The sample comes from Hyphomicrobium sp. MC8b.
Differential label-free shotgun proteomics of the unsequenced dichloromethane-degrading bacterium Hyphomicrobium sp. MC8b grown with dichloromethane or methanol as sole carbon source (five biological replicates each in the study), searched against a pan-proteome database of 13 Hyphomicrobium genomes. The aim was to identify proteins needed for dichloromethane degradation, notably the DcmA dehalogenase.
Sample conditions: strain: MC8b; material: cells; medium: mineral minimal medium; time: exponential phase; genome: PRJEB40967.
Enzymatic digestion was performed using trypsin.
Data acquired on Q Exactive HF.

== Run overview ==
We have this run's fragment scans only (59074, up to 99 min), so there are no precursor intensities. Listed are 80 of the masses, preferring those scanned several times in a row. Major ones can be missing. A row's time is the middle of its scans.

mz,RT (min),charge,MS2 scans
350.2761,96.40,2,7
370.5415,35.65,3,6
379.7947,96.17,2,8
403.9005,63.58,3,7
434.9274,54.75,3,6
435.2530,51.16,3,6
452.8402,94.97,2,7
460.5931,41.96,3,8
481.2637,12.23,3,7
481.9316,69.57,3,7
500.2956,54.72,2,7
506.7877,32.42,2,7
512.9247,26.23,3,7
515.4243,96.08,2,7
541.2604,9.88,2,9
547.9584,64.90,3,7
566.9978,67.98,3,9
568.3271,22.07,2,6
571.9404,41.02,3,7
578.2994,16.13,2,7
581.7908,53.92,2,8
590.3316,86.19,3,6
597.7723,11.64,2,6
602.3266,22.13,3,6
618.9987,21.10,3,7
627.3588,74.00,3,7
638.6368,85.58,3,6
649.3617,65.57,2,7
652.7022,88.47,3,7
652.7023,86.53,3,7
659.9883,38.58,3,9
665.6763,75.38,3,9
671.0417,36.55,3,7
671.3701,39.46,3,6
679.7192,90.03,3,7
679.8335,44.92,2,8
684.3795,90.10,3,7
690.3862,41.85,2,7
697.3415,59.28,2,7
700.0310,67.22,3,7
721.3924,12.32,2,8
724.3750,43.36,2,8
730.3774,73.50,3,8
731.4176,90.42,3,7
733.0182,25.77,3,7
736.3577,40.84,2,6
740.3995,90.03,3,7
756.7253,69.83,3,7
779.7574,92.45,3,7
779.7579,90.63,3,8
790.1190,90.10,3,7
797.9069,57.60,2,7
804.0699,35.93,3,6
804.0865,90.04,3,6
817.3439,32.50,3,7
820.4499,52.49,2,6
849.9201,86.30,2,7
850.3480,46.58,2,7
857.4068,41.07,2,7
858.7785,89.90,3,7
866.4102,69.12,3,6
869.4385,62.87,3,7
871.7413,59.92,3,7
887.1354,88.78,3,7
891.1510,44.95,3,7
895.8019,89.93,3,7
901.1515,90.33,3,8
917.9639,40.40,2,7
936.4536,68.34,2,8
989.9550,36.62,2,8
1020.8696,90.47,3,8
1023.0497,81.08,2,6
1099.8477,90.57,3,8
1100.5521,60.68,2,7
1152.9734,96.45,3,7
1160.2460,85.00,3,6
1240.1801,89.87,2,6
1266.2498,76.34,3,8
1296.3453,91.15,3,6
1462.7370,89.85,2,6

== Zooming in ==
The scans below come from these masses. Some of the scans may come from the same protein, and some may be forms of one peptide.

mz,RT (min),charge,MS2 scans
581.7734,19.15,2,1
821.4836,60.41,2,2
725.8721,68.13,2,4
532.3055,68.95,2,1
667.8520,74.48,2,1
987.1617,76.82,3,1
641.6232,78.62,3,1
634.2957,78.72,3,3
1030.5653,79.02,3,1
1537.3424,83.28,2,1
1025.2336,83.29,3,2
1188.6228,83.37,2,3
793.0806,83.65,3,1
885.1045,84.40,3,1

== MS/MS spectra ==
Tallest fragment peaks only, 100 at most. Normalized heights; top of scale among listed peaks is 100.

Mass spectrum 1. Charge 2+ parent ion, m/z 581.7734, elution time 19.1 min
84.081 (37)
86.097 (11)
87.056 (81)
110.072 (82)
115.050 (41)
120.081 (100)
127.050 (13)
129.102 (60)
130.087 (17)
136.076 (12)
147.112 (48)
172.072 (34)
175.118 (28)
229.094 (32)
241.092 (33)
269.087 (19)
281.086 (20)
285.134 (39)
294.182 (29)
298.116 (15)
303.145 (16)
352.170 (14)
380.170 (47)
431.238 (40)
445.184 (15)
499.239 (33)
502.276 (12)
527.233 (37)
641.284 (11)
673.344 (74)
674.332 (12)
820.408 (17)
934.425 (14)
Annotated peaks: 120.081 (imm. F), 110.072 (imm. H), 87.056 (a2), 673.344 (y6), 129.102 (y1-H2O), 147.112 (y1), 380.170 (GNAH internal), 115.050 (b2), 431.238 (y3), 285.134 (HF internal), 84.081 (imm. K-NH3), 172.072 (GN internal), 229.094 (b3), 294.182 (y2), 269.087 (b4-NH3), 130.087 (y1-NH3), 820.408 (y7), 502.276 (y4)
Best match: GGNGGFGNAHFK (near certain, 99%)
Protein: a variant or close relative of GTPase Obg (obg, A0A1I7MTP6, Hyphomicrobium facile)

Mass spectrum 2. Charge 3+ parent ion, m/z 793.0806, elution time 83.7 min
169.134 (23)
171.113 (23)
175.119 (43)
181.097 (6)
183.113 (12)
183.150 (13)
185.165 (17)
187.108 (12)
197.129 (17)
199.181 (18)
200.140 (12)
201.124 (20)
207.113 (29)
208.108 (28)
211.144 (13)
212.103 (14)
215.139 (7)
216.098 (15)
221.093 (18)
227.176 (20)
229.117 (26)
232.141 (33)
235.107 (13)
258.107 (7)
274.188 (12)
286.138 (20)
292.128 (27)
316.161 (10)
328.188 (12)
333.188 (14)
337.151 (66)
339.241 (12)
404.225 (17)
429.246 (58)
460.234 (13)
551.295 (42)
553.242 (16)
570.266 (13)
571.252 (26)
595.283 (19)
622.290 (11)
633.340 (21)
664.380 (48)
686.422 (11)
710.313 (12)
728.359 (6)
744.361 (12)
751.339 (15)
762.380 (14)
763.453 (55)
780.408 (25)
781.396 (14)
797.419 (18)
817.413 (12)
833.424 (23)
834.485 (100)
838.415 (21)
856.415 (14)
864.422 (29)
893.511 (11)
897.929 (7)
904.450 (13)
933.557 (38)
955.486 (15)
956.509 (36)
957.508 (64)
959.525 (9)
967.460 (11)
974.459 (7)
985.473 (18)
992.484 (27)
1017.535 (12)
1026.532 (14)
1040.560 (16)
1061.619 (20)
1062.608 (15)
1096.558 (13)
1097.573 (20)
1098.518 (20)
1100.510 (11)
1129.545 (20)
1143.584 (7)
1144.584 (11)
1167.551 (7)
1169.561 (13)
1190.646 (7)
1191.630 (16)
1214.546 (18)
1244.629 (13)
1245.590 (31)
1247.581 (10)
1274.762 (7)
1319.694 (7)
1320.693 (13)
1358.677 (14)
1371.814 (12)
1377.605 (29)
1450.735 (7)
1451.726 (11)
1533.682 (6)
Annotated peaks: 834.485 (y8), 337.151 (b3-NH3), 763.453 (y7), 664.380 (y6), 175.119 (y1), 551.295 (y5), 933.557 (y9), 208.108 (b2-H2O), 571.252 (b5-NH3), 780.408 (b7-H2O), 404.225 (y4), 1191.630 (y11), 1062.608 (y10), 333.188 (y3), 781.396 (b7-NH3), 1169.561 (b10-NH3), 570.266 (b5-H2O), 1320.693 (y12), 339.241 (PLK internal), 1451.726 (y13), 316.161 (y3-NH3)
Best match: QPQFSPLKMEEQ(deam)VAVIFAGTR (long shot, 30%); else QPQFSPLKMEEQVAVIFAGTR selected as M+1 (long shot, 20%); else Q(deam)PQFSPLKMEEQVAVIFAGTR (long shot, 10%)
Protein: ATP synthase subunit alpha (atpA, N0BI75, Hyphomicrobium denitrificans), if the peptide is right

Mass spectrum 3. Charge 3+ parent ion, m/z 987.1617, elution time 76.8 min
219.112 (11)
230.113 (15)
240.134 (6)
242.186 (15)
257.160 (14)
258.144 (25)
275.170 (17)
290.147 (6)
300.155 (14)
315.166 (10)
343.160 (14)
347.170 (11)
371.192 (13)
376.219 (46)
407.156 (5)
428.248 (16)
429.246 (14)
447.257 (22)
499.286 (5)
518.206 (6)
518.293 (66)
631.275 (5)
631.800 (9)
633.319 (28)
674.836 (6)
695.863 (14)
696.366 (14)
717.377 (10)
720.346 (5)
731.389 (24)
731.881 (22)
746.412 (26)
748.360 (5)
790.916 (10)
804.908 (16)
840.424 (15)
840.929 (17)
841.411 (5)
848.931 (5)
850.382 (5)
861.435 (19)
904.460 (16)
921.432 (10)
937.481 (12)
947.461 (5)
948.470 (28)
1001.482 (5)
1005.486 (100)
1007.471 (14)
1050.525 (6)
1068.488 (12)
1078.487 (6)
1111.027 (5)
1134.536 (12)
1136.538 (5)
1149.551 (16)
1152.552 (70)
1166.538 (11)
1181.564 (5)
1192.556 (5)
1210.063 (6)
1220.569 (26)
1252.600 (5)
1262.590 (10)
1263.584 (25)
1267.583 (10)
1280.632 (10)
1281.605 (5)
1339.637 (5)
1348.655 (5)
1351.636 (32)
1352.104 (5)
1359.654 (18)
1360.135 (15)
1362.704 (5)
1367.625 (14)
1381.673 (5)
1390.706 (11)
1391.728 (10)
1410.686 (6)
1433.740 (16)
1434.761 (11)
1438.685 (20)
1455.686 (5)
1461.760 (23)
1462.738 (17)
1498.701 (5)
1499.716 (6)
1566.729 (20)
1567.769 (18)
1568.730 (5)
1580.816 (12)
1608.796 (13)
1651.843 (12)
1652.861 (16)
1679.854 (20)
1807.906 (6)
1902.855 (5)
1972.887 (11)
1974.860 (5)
Annotated peaks: 1005.486 (y10), 1152.552 (y11), 518.293 (y5), 376.219 (y3), 1351.636 (y13), 948.470 (y9), 633.319 (y6), 746.412 (y7), 1263.584 (y12-NH3), 258.144 (y2-NH3), 731.389 (b13(2+)), 1461.760 (b13), 447.257 (y4), 1679.854 (b15), 861.435 (y8), 1359.654 (y25(2+)), 840.929 (b15(2+) iso1), 275.170 (y2), 804.908 (b14(2+)), 428.248 (b4), 904.460 (b16(2+)), 242.186 (b2), 230.113 (TQ internal), 840.424 (b15(2+)), 696.366 (b12(2+) iso1), 257.160 (y2-H2O), 429.246 (y4-H2O), 695.863 (b12(2+)), 300.155 (GEL internal), 371.192 (GELA internal), 1608.796 (b14), 1580.816 (a14), 1134.536 (y11-H2O), 347.170 (FAQ internal), 219.112 (AF internal), 1390.706 (b12), 1262.590 (y12-H2O), 315.166 (KGE internal), 1280.632 (y12), 631.800 (y12-H2O(2+)), 1807.906 (b16), 1210.063 (y22(2+)), 1499.716 (y14 iso1), 290.147 (AAF internal), 1498.701 (y14), 407.156 (FGSD internal)
Best match: IKGELAQYREMAAFAQFGSDLDAATQK (near certain, 99%)
Protein: ATP synthase subunit alpha (atpA, N0BI75, Hyphomicrobium denitrificans)

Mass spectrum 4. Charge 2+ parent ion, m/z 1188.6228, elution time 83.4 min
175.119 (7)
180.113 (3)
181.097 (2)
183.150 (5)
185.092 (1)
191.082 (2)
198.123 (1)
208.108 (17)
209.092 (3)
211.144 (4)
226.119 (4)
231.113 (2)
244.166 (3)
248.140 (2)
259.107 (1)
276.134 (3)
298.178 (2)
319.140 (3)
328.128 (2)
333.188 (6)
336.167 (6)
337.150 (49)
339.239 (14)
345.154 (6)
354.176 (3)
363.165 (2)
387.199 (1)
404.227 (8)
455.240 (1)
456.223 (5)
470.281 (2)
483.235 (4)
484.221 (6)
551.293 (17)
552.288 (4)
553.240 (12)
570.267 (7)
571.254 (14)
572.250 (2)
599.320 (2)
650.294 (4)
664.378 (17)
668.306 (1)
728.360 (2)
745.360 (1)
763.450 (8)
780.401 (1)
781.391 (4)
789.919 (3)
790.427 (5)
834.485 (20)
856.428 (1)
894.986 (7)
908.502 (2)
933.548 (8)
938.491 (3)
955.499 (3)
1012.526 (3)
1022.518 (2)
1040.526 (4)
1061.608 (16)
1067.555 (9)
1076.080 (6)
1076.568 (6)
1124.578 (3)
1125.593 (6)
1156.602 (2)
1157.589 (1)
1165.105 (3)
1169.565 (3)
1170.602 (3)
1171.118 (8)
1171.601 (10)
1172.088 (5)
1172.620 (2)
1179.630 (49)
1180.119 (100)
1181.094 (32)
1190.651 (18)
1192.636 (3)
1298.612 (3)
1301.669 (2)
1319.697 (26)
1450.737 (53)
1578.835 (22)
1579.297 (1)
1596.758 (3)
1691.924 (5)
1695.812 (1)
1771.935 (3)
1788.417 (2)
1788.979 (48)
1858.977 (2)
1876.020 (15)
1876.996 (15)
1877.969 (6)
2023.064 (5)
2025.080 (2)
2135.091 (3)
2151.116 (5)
Annotated peaks: 1180.119 (p-NH3(2+)), 1450.737 (y13), 337.150 (b3-NH3), 1179.630 (p-H2O(2+)), 1788.979 (y16), 1319.697 (y12), 1578.835 (y14), 834.485 (y8), 1190.651 (y11), 208.108 (b2-H2O), 664.378 (y6), 551.293 (y5), 1061.608 (y10), 1876.020 (y17), 339.239 (PLK internal), 571.254 (b5-NH3), 1067.555 (y19-NH3(2+)), 404.227 (y4), 933.548 (y9), 763.450 (y7), 570.267 (b5-H2O), 175.119 (y1), 894.986 (y16(2+)), 333.188 (y3), 484.221 (b4-NH3), 345.154 (QFS-H2O internal), 1076.080 (y19(2+)), 336.167 (b3-H2O), 1691.924 (y15), 790.427 (y14(2+) iso1), 2023.064 (y18), 183.150 (PL-CO internal), 2151.116 (y19), 1040.526 (b9-NH3), 226.119 (b2), 483.235 (b4-H2O), 211.144 (PL internal), 781.391 (b7-NH3), 789.919 (y14(2+)), 276.134 (QF internal), 354.176 (b3), 1124.578 (y20(2+)), 1298.612 (b11-NH3), 1596.758 (b14-NH3), 938.491 (y17(2+)), 209.092 (b2-NH3), 1771.935 (y16-NH3), 1169.565 (b10-NH3), 1022.518 (b18(2+)), 599.320 (PLKME internal), 470.281 (PLKM internal), 1301.669 (y12-H2O), 1858.977 (y17-NH3), 363.165 (QFS internal), 908.502 (b8-H2O), 298.178 (SPL internal), 248.140 (QF-CO internal), 728.360 (PLKMEE internal), 780.401 (b7-H2O), 668.306 (b6-NH3), 387.199 (y4-NH3), 185.092 (SP internal), 198.123 (a2)
Best match: QPQFSPLKMEEQVAVIFAGTR (near certain, 99%)
Protein: ATP synthase subunit alpha (atpA, N0BI75, Hyphomicrobium denitrificans)

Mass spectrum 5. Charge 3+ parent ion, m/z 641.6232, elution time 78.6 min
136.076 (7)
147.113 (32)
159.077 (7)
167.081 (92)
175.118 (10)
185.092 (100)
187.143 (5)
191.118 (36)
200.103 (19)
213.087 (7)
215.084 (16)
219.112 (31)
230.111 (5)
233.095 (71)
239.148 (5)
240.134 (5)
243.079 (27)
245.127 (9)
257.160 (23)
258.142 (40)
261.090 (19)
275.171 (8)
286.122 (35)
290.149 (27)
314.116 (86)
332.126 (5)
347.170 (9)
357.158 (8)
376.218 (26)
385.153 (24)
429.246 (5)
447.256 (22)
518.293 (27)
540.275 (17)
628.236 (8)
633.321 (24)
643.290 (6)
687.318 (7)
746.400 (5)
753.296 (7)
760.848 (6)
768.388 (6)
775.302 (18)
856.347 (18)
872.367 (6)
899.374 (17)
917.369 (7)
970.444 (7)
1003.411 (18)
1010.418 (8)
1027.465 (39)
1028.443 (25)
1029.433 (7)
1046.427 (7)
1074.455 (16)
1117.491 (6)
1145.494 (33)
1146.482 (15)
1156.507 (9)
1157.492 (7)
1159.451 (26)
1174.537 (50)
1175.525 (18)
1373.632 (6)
Relative to scan 3, this peptide measures about 1036.62 Da lighter. Recurring here: scan 3's y2, y3, y4, y5, y6 and y7.
Annotated peaks: 314.116 (b3-H2O), 233.095 (a2), 1174.537 (y11), 258.142 (y2-NH3), 1027.465 (y10), 191.118 (AF-CO internal), 147.113 (y1), 219.112 (AF internal), 290.149 (AAF internal), 243.079 (b2-H2O), 518.293 (y5), 376.218 (y3), 1159.451 (b11-H2O), 385.153 (b4-H2O), 633.321 (y6), 257.160 (y2-H2O), 447.256 (y4), 200.103 (AQ internal), 261.090 (b2), 347.170 (FAQ internal), 275.171 (y2), 970.444 (y9), 687.318 (y13(2+)), 643.290 (y12-NH3(2+)), 1373.632 (y13), 760.848 (y14(2+)), 746.400 (y7), 230.111 (TQ internal), 332.126 (b3), 429.246 (y4-H2O)
Best match: EMAAFAQFGSDLDAATQK and a sodium ion in place of a proton (+21.982 Da), position not fixed by the fragments (very likely, 90%)
Protein: ATP synthase subunit alpha (atpA, N0BI75, Hyphomicrobium denitrificans)

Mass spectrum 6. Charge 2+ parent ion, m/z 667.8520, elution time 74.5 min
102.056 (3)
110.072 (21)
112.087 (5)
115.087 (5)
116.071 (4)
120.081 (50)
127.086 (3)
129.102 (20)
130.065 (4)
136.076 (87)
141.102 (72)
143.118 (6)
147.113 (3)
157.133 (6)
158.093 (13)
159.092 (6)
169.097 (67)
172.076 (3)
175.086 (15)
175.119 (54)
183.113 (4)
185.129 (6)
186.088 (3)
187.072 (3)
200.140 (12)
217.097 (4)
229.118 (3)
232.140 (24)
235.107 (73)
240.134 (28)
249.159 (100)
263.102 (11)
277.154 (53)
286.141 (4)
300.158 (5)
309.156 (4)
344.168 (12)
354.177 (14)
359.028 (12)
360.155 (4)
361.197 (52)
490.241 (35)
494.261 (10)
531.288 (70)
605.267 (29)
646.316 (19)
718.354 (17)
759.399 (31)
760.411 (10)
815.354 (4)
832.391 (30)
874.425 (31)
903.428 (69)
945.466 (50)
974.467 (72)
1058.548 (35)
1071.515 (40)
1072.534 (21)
Annotated peaks: 249.159 (a2), 136.076 (imm. Y), 531.288 (y5), 175.119 (y1), 277.154 (b2), 945.466 (y9), 1058.548 (y10), 759.399 (y7), 874.425 (y8), 232.140 (y2), 646.316 (y6), 158.093 (y1-NH3), 112.087 (imm. R-NH3), 286.141 (LDG internal), 102.056 (imm. E)
Best match: LYLADLDGIEGR (near certain, 99%)
Protein: Phosphoribosylformimino-5-aminoimidazole carboxamide ribotide isomerase (SAMN04488557_3881, A0A1I7NW05, Hyphomicrobium facile)

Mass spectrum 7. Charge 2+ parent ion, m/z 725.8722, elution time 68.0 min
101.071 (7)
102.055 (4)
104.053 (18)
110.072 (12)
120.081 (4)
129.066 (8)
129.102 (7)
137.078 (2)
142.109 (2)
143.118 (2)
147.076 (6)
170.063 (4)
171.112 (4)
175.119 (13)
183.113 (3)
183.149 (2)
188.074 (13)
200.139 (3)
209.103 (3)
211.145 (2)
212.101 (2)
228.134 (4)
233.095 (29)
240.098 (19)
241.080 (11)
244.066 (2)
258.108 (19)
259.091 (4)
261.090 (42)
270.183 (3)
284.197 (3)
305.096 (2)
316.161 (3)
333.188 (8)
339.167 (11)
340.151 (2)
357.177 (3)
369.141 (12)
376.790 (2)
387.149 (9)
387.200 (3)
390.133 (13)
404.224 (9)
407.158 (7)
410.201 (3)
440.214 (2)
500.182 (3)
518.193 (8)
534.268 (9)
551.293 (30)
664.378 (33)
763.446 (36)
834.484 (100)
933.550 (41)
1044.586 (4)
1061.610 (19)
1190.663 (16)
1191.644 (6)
Compared with scan 4, this peptide measures about 925.50 Da lighter. The peaks in common include scan 4's y4, y5, y6, y7, y8, y9, y10 and y11.
Annotated peaks: 834.484 (y8), 261.090 (b2), 933.550 (y9), 763.446 (y7), 664.378 (y6), 551.293 (y5), 233.095 (a2), 258.108 (EQ internal), 1061.610 (y10), 240.098 (EQ-H2O internal), 104.053 (imm. M), 1190.663 (y11), 390.133 (b3), 175.119 (y1), 369.141 (EEQ-H2O internal), 241.080 (EE-H2O internal), 339.167 (EQV-H2O internal), 404.224 (y4), 534.268 (y5-NH3), 387.149 (EEQ internal), 333.188 (y3), 518.193 (b4), 129.066 (AG internal), 101.071 (imm. Q), 120.081 (imm. F), 102.055 (imm. E), 1044.586 (y10-NH3), 228.134 (QV internal), 259.091 (EE internal), 171.112 (VA internal), 316.161 (y3-NH3), 284.197 (AVI internal), 357.177 (EQV internal), 500.182 (b4-H2O), 270.183 (VAV internal), 387.200 (y4-NH3), 200.139 (QV-CO internal), 143.118 (VA-CO internal)
Best match: MEEQVAVIFAGTR (near certain, 99%)
Protein: ATP synthase subunit alpha (atpA, N0BI75, Hyphomicrobium denitrificans)

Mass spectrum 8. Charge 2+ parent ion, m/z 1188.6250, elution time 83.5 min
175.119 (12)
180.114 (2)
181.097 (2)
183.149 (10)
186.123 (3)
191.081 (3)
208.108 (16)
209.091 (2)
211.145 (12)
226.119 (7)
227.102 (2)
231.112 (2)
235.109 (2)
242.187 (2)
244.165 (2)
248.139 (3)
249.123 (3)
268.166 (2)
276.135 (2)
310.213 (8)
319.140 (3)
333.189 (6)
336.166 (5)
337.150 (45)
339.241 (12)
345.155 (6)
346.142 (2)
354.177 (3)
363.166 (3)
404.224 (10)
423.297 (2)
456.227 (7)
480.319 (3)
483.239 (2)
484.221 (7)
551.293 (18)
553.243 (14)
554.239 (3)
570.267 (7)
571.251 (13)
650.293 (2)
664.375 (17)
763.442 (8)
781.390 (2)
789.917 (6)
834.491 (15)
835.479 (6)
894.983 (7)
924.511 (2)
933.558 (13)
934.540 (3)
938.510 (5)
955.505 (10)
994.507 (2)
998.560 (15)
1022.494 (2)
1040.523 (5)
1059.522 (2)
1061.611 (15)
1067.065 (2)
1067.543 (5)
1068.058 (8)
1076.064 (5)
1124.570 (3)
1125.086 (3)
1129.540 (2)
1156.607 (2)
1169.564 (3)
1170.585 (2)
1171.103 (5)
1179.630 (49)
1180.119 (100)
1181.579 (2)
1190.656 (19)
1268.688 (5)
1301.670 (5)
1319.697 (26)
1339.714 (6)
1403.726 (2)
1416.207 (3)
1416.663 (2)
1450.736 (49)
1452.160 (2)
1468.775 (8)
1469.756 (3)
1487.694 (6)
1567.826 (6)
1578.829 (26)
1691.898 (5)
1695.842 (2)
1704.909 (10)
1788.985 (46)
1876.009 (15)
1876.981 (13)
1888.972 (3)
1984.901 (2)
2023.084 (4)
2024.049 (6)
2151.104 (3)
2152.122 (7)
Same precursor as scan 4 and at about the same time. Shared peaks include scan 4's y15, y16, y16(2+), y17, y17(2+), y18, y19 and y19(2+).
Annotated peaks: 1180.119 (p-NH3(2+)), 1450.736 (y13), 1179.630 (p-H2O(2+)), 1788.985 (y16), 337.150 (b3-NH3), 1319.697 (y12), 1578.829 (y14), 1190.656 (y11), 551.293 (y5), 664.375 (y6), 208.108 (b2-H2O), 1061.611 (y10), 1876.009 (y17), 834.491 (y8), 571.251 (b5-NH3), 933.558 (y9), 339.241 (PLK internal), 175.119 (y1), 211.145 (PL internal), 404.224 (y4), 183.149 (PL-CO internal), 763.442 (y7), 2152.122 (y19 iso1), 484.221 (b4-NH3), 226.119 (b2), 894.983 (y16(2+)), 570.267 (b5-H2O), 345.155 (QFS-H2O internal), 333.189 (y3), 789.917 (y14(2+)), 1301.670 (y12-H2O), 1067.543 (y19-NH3(2+)), 1076.064 (y19(2+)), 938.510 (y17(2+)), 336.166 (b3-H2O), 1040.523 (b9-NH3), 1691.898 (y15), 2023.084 (y18), 1169.564 (b10-NH3), 2151.104 (y19), 363.166 (QFS internal), 248.139 (QF-CO internal), 354.177 (b3), 1695.842 (b15-NH3), 781.390 (b7-NH3), 209.091 (b2-NH3), 483.239 (b4-H2O), 276.135 (QF internal), 235.109 (FS internal), 1067.065 (y19-H2O(2+)), 242.187 (LK internal)
Best match: QPQFSPLKMEEQVAVIFAGTR (near certain, 99%)
Protein: ATP synthase subunit alpha (atpA, N0BI75, Hyphomicrobium denitrificans)

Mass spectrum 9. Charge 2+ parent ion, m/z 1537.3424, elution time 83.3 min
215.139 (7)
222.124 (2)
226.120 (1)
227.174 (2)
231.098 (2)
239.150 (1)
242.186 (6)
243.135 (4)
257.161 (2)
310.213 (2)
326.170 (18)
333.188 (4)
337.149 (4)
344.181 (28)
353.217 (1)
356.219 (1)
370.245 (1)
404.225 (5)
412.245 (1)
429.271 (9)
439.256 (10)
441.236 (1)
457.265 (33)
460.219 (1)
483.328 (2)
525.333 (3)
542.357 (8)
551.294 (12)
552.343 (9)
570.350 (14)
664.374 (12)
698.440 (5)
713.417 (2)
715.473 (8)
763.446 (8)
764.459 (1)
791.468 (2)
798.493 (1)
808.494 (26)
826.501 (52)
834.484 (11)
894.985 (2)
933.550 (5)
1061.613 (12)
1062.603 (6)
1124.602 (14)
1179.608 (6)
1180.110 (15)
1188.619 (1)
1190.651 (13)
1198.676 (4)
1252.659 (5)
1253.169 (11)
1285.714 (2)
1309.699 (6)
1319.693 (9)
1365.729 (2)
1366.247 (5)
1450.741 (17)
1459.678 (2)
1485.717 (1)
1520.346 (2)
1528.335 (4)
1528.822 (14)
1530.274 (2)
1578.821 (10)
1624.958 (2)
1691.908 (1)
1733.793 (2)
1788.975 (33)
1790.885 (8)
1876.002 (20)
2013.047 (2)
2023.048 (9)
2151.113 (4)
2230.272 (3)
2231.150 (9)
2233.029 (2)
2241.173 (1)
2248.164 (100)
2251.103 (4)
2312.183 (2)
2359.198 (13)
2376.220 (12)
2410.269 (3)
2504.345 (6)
Compared with scan 8, this peptide measures about 697.43 Da heavier. The peaks in common include that scan's y13, y14, y15, y16, y16(2+), y17, y18 and y19.
Annotated peaks: 2248.164 (y20), 826.501 (b7), 457.265 (b4), 1788.975 (y16), 344.181 (b3), 808.494 (b7-H2O), 1876.002 (y17), 326.170 (b3-H2O), 1450.741 (y13), 1180.110 (y21-NH3(2+)), 1124.602 (y20(2+)), 570.350 (b5), 1528.822 (p-NH3(2+)), 2359.198 (y21-NH3), 1190.651 (y11), 664.374 (y6), 1061.613 (y10), 2376.220 (y21), 551.294 (y5), 1253.169 (b22-H2O(2+)), 834.484 (y8), 439.256 (b4-H2O), 1578.821 (y14), 1319.693 (y12), 429.271 (a4), 2023.048 (y18), 2231.150 (y20-NH3), 552.343 (b5-H2O), 542.357 (a5), 763.446 (y7), 215.139 (b2), 2504.345 (y22), 1179.608 (y21-H2O(2+)), 242.186 (LK internal), 404.225 (y4), 1252.659 (y22(2+)), 698.440 (b6), 933.550 (y9), 333.188 (y3), 243.135 (EL internal), 1198.676 (b10), 1528.335 (p-H2O(2+)), 2151.113 (y19), 2410.269 (b21), 257.161 (KQ internal), 231.098 (TE internal), 227.174 (LL internal), 1285.714 (b11), 483.328 (LLKQ internal), 2013.047 (b17), 894.985 (y16(2+)), 1365.729 (y24(2+)), 1691.908 (y15), 1188.619 (y21(2+)), 460.219 (PQFS internal), 356.219 (ELL internal), 370.245 (LKQ internal), 226.120 (QP internal)
Best match: LTELLKQPQFSPLKMEEQVAVIFAGTR (near certain, 99%)
Protein: ATP synthase subunit alpha (atpA, N0BI75, Hyphomicrobium denitrificans)

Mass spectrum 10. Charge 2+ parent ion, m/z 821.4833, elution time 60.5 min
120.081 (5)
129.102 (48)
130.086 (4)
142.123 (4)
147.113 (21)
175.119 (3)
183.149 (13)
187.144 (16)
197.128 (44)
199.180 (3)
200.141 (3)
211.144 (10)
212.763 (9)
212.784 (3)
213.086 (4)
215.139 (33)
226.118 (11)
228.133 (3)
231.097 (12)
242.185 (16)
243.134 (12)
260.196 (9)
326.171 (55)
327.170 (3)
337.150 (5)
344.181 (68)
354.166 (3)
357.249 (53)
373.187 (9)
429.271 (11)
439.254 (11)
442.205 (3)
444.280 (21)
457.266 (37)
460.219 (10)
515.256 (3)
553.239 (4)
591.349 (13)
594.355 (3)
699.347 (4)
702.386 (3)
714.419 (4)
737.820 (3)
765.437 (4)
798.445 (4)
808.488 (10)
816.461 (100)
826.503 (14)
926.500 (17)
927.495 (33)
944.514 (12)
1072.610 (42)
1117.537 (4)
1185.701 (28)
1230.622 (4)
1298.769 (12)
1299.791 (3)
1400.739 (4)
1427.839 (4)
Relative to scan 9, the neutral mass is about 1431.72 Da lighter. Shared peaks include scan 9's b2, b3, b4 and b7. Moved by the same mass: scan 9's y15 to 260.196 (y2 here), y16 to 357.249 (y3 here), y17 to 444.280 (y4 here), y20 to 816.461 (y7 here), y21 to 944.514 (y8 here).
Annotated peaks: 816.461 (y7), 344.181 (b3), 326.171 (b3-H2O), 357.249 (y3), 129.102 (y1-H2O), 197.128 (b2-H2O), 1072.610 (y9), 457.266 (b4), 215.139 (b2), 927.495 (y8-NH3), 1185.701 (y10), 147.113 (y1), 444.280 (y4), 926.500 (y8-H2O), 187.144 (a2), 242.185 (y2-H2O), 826.503 (b7), 183.149 (PL-CO internal), 591.349 (y5), 1298.769 (y11), 944.514 (y8), 243.134 (EL internal), 231.097 (TE internal), 226.118 (QP internal), 439.254 (b4-H2O), 429.271 (a4), 211.144 (PL internal), 460.219 (PQFS internal), 808.488 (b7-H2O), 260.196 (y2), 373.187 (PQF internal), 120.081 (imm. F), 798.445 (y7-H2O), 213.086 (TE-H2O internal), 714.419 (y12(2+)), 130.086 (y1-NH3), 1427.839 (y12), 702.386 (y6-NH3)
Best match: LTELLKQPQFSPLK (near certain, 99%)
Protein: ATP synthase subunit alpha (atpA, N0BI75, Hyphomicrobium denitrificans)

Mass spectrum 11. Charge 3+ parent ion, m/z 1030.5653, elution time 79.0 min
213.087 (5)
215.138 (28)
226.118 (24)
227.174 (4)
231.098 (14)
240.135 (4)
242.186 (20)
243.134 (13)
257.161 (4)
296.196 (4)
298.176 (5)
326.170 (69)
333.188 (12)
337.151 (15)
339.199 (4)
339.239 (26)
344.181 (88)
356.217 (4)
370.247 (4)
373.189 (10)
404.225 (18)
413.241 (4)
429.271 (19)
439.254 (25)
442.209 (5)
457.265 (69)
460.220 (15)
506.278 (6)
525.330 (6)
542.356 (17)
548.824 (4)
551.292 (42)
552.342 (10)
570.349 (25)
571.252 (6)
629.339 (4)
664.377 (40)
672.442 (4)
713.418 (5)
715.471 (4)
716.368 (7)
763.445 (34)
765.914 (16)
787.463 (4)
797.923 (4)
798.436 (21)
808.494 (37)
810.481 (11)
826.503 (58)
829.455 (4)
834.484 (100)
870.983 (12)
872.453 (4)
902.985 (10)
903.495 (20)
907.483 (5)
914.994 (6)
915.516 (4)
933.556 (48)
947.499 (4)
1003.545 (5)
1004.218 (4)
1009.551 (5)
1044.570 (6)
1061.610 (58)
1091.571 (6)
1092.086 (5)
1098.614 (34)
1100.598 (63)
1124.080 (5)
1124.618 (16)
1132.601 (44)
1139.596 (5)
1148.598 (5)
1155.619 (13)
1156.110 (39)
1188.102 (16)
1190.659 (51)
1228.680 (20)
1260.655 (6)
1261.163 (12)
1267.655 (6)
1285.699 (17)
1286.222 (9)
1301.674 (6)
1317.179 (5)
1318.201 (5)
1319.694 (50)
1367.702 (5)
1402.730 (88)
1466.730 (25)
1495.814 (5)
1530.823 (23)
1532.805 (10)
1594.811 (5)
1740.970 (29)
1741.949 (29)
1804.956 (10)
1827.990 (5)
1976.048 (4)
Compared with scan 9, this peptide measures about 16.00 Da heavier. Recurring here: that scan's y5, y6, y7, y8, y9, y10, y11 and y12. Shifted by that mass, divided by the ion's charge: scan 9's y13 to 1466.730, y14 to 1594.811, y16 to 1804.956, y16(2+) to 902.985.
Annotated peaks: 834.484 (y8), 1402.730 (y13-CH4SO), 344.181 (b3), 457.265 (b4), 326.170 (b3-H2O), 826.503 (b7), 1061.610 (y10), 1190.659 (y11), 1319.694 (y12), 933.556 (y9), 551.292 (y5), 664.377 (y6), 808.494 (b7-H2O), 763.445 (y7), 1740.970 (y16-CH4SO), 215.138 (b2), 339.239 (PLK internal), 439.254 (b4-H2O), 1466.730 (y13), 570.349 (b5), 226.118 (QP internal), 1530.823 (y14-CH4SO), 242.186 (LK internal), 429.271 (a4), 404.225 (y4), 542.356 (a5), 1188.102 (y21-NH3(2+)), 765.914 (y14-CH4SO(2+)), 460.220 (PQFS internal), 231.098 (TE internal), 243.134 (EL internal), 870.983 (y16-CH4SO(2+)), 333.188 (y3), 373.189 (PQF internal), 902.985 (y16(2+)), 552.342 (b5-H2O), 1804.956 (y16), 1301.674 (y12-H2O), 1594.811 (y14), 1827.990 (y17-CH4SO), 298.176 (SPL internal), 1124.080 (y20-NH3(2+)), 213.087 (TE-H2O internal), 370.247 (LKQ internal), 227.174 (LL internal), 257.161 (KQ internal), 797.923 (y14(2+)), 356.217 (ELL internal)
Best match: LTELLKQPQFSPLKM(ox)EEQVAVIFAGTR (near certain, 99%)
Protein: ATP synthase subunit alpha (atpA, N0BI75, Hyphomicrobium denitrificans)

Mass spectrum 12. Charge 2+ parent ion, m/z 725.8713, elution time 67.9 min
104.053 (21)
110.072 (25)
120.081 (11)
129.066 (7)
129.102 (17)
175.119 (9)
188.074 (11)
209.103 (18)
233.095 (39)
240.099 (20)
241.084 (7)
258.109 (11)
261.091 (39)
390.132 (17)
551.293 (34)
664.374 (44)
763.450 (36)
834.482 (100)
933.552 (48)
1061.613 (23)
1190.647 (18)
The same precursor as scan 7 and at about the same time. Shared peaks include scan 7's y1, y5, y6, y7, y8, y9, y10 and y11.
Annotated peaks: 834.482 (y8), 933.552 (y9), 664.374 (y6), 233.095 (a2), 261.091 (b2), 763.450 (y7), 551.293 (y5), 1061.613 (y10), 104.053 (imm. M), 240.099 (EQ-H2O internal), 1190.647 (y11), 390.132 (b3), 120.081 (imm. F), 258.109 (EQ internal), 175.119 (y1), 129.066 (AG internal)
Best match: MEEQVAVIFAGTR (near certain, 99%)
Protein: ATP synthase subunit alpha (atpA, N0BI75, Hyphomicrobium denitrificans)

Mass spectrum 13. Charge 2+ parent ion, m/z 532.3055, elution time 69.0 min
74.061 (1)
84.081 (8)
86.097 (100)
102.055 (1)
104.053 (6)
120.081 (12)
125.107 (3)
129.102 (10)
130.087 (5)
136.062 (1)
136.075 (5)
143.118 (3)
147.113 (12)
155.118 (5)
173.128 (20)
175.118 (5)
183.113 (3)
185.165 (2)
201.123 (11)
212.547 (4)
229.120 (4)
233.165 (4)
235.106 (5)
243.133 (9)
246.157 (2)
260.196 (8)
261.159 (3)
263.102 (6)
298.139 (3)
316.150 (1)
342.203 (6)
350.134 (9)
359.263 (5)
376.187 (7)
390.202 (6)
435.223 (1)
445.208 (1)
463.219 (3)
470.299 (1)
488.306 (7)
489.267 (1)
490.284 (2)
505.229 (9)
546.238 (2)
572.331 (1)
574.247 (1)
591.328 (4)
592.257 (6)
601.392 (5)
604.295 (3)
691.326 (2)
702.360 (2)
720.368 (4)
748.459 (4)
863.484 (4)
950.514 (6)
Annotated peaks: 86.097 (imm. L/I), 173.128 (a2), 120.081 (imm. F), 147.113 (y1), 201.123 (b2), 129.102 (y1-H2O), 505.229 (DFIE internal), 350.134 (SDF internal), 243.133 (IE internal), 84.081 (imm. K-NH3), 260.196 (y2), 376.187 (DFI internal), 488.306 (y4), 263.102 (DF internal), 390.202 (FIE internal), 950.514 (y8), 342.203 (IEV internal), 130.087 (y1-NH3), 235.106 (DF-CO internal), 359.263 (y3), 601.392 (y5), 233.165 (FI-CO internal), 863.484 (y7), 748.459 (y6), 229.120 (EV internal), 463.219 (b4), 183.113 (b2-H2O), 261.159 (FI internal), 298.139 (b3-H2O), 435.223 (a4), 102.055 (imm. E), 470.299 (y4-H2O), 489.267 (FIEV internal), 445.208 (b4-H2O), 316.150 (b3)
Best match: LSDFIEVIK (near certain, 99%)

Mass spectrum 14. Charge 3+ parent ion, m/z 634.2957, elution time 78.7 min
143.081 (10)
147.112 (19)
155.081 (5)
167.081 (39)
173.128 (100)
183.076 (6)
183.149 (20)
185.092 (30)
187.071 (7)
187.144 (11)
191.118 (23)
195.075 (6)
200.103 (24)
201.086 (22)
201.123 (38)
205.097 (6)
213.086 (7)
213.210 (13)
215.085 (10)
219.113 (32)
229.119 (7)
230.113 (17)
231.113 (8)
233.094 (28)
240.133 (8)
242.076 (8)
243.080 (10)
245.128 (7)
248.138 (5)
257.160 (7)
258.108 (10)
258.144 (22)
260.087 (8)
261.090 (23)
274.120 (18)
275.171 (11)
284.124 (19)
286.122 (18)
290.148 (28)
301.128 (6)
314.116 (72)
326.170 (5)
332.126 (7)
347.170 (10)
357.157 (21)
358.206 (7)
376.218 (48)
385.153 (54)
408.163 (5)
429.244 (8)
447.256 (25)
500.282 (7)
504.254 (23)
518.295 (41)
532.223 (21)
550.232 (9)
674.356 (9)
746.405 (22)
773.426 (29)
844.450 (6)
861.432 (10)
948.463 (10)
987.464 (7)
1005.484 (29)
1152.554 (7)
Relative to scan 5, the neutral mass is about 21.98 Da lighter. Shared peaks include scan 5's b2, b3, y1, y2, y3, y4, y5 and y7. Shifted by that mass: scan 5's y9 to 948.463, y10 to 1005.484, y11 to 1152.554.
Annotated peaks: 314.116 (b3-H2O), 385.153 (b4-H2O), 376.218 (y3), 518.295 (y5), 201.123 (DL-CO internal), 219.113 (AF internal), 1005.484 (y10), 290.148 (AAF internal), 233.094 (a2), 447.256 (y4), 200.103 (AQ internal), 261.090 (b2), 191.118 (AF-CO internal), 258.144 (y2-NH3), 746.405 (y7), 532.223 (b5-H2O), 147.112 (y1), 274.120 (MAA internal), 230.113 (TQ internal), 275.171 (y2), 143.081 (AA internal), 861.432 (y8), 243.080 (b2-H2O), 258.108 (DAA internal), 948.463 (y9), 347.170 (FAQ internal), 550.232 (b5), 429.244 (y4-H2O), 260.087 (GSD internal), 242.076 (GSD-H2O internal), 257.160 (y2-H2O), 1152.554 (y11), 229.119 (DL internal), 187.071 (DA internal), 500.282 (y5-H2O), 332.126 (b3), 358.206 (y3-H2O), 987.464 (y10-H2O), 205.097 (FG internal)
Best match: EMAAFAQFGSDLDAATQK (near certain, 99%)
Protein: ATP synthase subunit alpha (atpA, N0BI75, Hyphomicrobium denitrificans)

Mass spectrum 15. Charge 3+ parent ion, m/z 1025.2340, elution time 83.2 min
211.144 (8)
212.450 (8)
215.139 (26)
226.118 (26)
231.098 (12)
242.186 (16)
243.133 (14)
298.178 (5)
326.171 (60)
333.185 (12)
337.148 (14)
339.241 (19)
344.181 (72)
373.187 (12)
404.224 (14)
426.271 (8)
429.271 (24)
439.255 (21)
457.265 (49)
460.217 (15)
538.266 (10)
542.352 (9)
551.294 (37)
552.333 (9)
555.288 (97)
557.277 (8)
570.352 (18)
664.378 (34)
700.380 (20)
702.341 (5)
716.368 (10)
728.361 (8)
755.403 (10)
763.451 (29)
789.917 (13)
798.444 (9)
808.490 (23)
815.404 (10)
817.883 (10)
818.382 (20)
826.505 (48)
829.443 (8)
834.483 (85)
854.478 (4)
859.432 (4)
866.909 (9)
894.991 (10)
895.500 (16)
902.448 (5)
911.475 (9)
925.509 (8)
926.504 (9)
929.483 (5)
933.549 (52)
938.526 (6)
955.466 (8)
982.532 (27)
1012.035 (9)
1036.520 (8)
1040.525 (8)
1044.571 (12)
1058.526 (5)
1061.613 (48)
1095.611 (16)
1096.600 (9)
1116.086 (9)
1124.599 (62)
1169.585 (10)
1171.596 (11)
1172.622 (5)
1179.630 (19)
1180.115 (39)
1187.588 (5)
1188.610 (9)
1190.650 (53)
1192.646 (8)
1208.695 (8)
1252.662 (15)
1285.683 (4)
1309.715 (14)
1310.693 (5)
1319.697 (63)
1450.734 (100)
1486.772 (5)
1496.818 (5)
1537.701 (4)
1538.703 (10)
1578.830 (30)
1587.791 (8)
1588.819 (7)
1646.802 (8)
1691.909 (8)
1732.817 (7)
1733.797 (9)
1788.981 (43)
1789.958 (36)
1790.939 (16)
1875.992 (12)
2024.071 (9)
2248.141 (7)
Same neutral mass as scan 9, at another charge and at about the same time. The peaks in common include that scan's y14, y15, y16, y16(2+), y17, y20(2+), y21(2+) and y22(2+).
Annotated peaks: 1450.734 (y13), 834.483 (y8), 344.181 (b3), 1319.697 (y12), 1124.599 (y20(2+)), 326.171 (b3-H2O), 1190.650 (y11), 933.549 (y9), 457.265 (b4), 826.505 (b7), 1061.613 (y10), 1788.981 (y16), 1180.115 (y21-NH3(2+)), 551.294 (y5), 664.378 (y6), 1578.830 (y14), 763.451 (y7), 226.118 (QP internal), 215.139 (b2), 429.271 (a4), 808.490 (b7-H2O), 439.255 (b4-H2O), 339.241 (PLK internal), 1179.630 (y21-H2O(2+)), 570.352 (b5), 242.186 (LK internal), 895.500 (y16(2+) iso1), 1252.662 (y22(2+)), 460.217 (PQFS internal), 404.224 (y4), 243.133 (EL internal), 789.917 (y14(2+)), 231.098 (TE internal), 1875.992 (y17), 373.187 (PQF internal), 1044.571 (y10-NH3), 333.185 (y3), 894.991 (y16(2+)), 1188.610 (y21(2+)), 542.352 (a5), 552.333 (b5-H2O), 1116.086 (y20-NH3(2+)), 1012.035 (y18(2+)), 1691.909 (y15), 728.361 (PLKMEE internal), 426.271 (SPLK internal), 211.144 (PL internal), 298.178 (SPL internal)
Best match: LTELLKQPQFSPLKMEEQVAVIFAGTR (near certain, 99%)
Protein: ATP synthase subunit alpha (atpA, N0BI75, Hyphomicrobium denitrificans)

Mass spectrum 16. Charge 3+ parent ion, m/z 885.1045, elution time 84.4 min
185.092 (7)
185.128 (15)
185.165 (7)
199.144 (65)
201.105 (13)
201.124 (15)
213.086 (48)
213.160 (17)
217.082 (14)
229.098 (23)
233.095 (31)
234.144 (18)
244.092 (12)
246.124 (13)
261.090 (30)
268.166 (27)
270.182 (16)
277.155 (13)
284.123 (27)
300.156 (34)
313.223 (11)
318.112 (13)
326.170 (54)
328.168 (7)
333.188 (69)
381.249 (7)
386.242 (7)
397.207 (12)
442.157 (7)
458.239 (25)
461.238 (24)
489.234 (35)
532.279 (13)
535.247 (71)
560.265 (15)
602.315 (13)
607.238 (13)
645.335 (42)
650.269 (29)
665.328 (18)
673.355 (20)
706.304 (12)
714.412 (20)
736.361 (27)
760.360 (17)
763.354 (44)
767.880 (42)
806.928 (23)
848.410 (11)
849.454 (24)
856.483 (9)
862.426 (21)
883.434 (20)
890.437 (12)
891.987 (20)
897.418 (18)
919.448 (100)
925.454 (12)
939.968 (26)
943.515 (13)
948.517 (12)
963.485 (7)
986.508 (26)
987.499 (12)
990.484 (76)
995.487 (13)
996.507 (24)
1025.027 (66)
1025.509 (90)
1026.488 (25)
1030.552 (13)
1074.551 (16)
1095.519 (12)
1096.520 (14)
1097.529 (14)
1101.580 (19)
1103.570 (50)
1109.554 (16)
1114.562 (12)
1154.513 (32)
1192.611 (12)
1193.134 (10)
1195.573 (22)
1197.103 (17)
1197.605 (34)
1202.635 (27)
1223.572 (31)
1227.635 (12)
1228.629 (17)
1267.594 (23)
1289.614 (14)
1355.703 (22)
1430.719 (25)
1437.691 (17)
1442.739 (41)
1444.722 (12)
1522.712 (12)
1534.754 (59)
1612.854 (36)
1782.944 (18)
Annotated peaks: 1534.754 (y16), 767.880 (y16(2+)), 645.335 (y7), 1154.513 (y12), 1267.594 (y13), 897.418 (y9), 760.360 (y8), 1437.691 (y15), 244.092 (b3)
Best match: AGDVDFVLADIPGLIEGAHDGAGLGDR selected as M+3 (very likely, 90%)
Protein: GTPase Obg (obg, A0A1I7MTP6, Hyphomicrobium facile)

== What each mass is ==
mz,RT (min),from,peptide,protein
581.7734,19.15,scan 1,GGNGGFGNAHFK,a variant or close relative of obg
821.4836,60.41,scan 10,LTELLKQPQFSPLK,atpA
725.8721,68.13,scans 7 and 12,MEEQVAVIFAGTR,atpA
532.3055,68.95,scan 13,LSDFIEVIK,-
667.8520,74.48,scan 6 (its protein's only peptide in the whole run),LYLADLDGIEGR,Phosphoribosylformimino-5-aminoimidazole carboxamide ribotide isomerase (A0A1I7NW05) (rests on one peptide)
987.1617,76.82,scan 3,IKGELAQYREMAAFAQFGSDLDAATQK,atpA
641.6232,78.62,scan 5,"EMAAFAQFGSDLDAATQK, carrying a sodium ion in place of a proton (+21.982 Da) at an undetermined site",atpA
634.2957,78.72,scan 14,EMAAFAQFGSDLDAATQK,atpA
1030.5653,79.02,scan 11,LTELLKQPQFSPLKM(ox)EEQVAVIFAGTR,atpA
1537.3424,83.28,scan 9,LTELLKQPQFSPLKMEEQVAVIFAGTR,atpA
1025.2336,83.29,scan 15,LTELLKQPQFSPLKMEEQVAVIFAGTR,atpA
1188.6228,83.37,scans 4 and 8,QPQFSPLKMEEQVAVIFAGTR,atpA
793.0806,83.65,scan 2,QPQFSPLKMEEQ(deam)VAVIFAGTR (only a guess),"atpA, if the peptide is right"
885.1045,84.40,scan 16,AGDVDFVLADIPGLIEGAHDGAGLGDR selected as M+3,obg

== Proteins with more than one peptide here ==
- Scans 1 and 16: 2 peptides of GTPase Obg (obg, A0A1I7MTP6, Hyphomicrobium facile) or of its close relatives.
- Scans 3, 4, 5, 7, 8, 9, 10, 11, 12, 14 and 15: 6 peptides of ATP synthase subunit alpha (atpA, N0BI75, Hyphomicrobium denitrificans). These scans cover residues 390-416 and 424-450 of its 509 residues. Scan 2 may belong here too.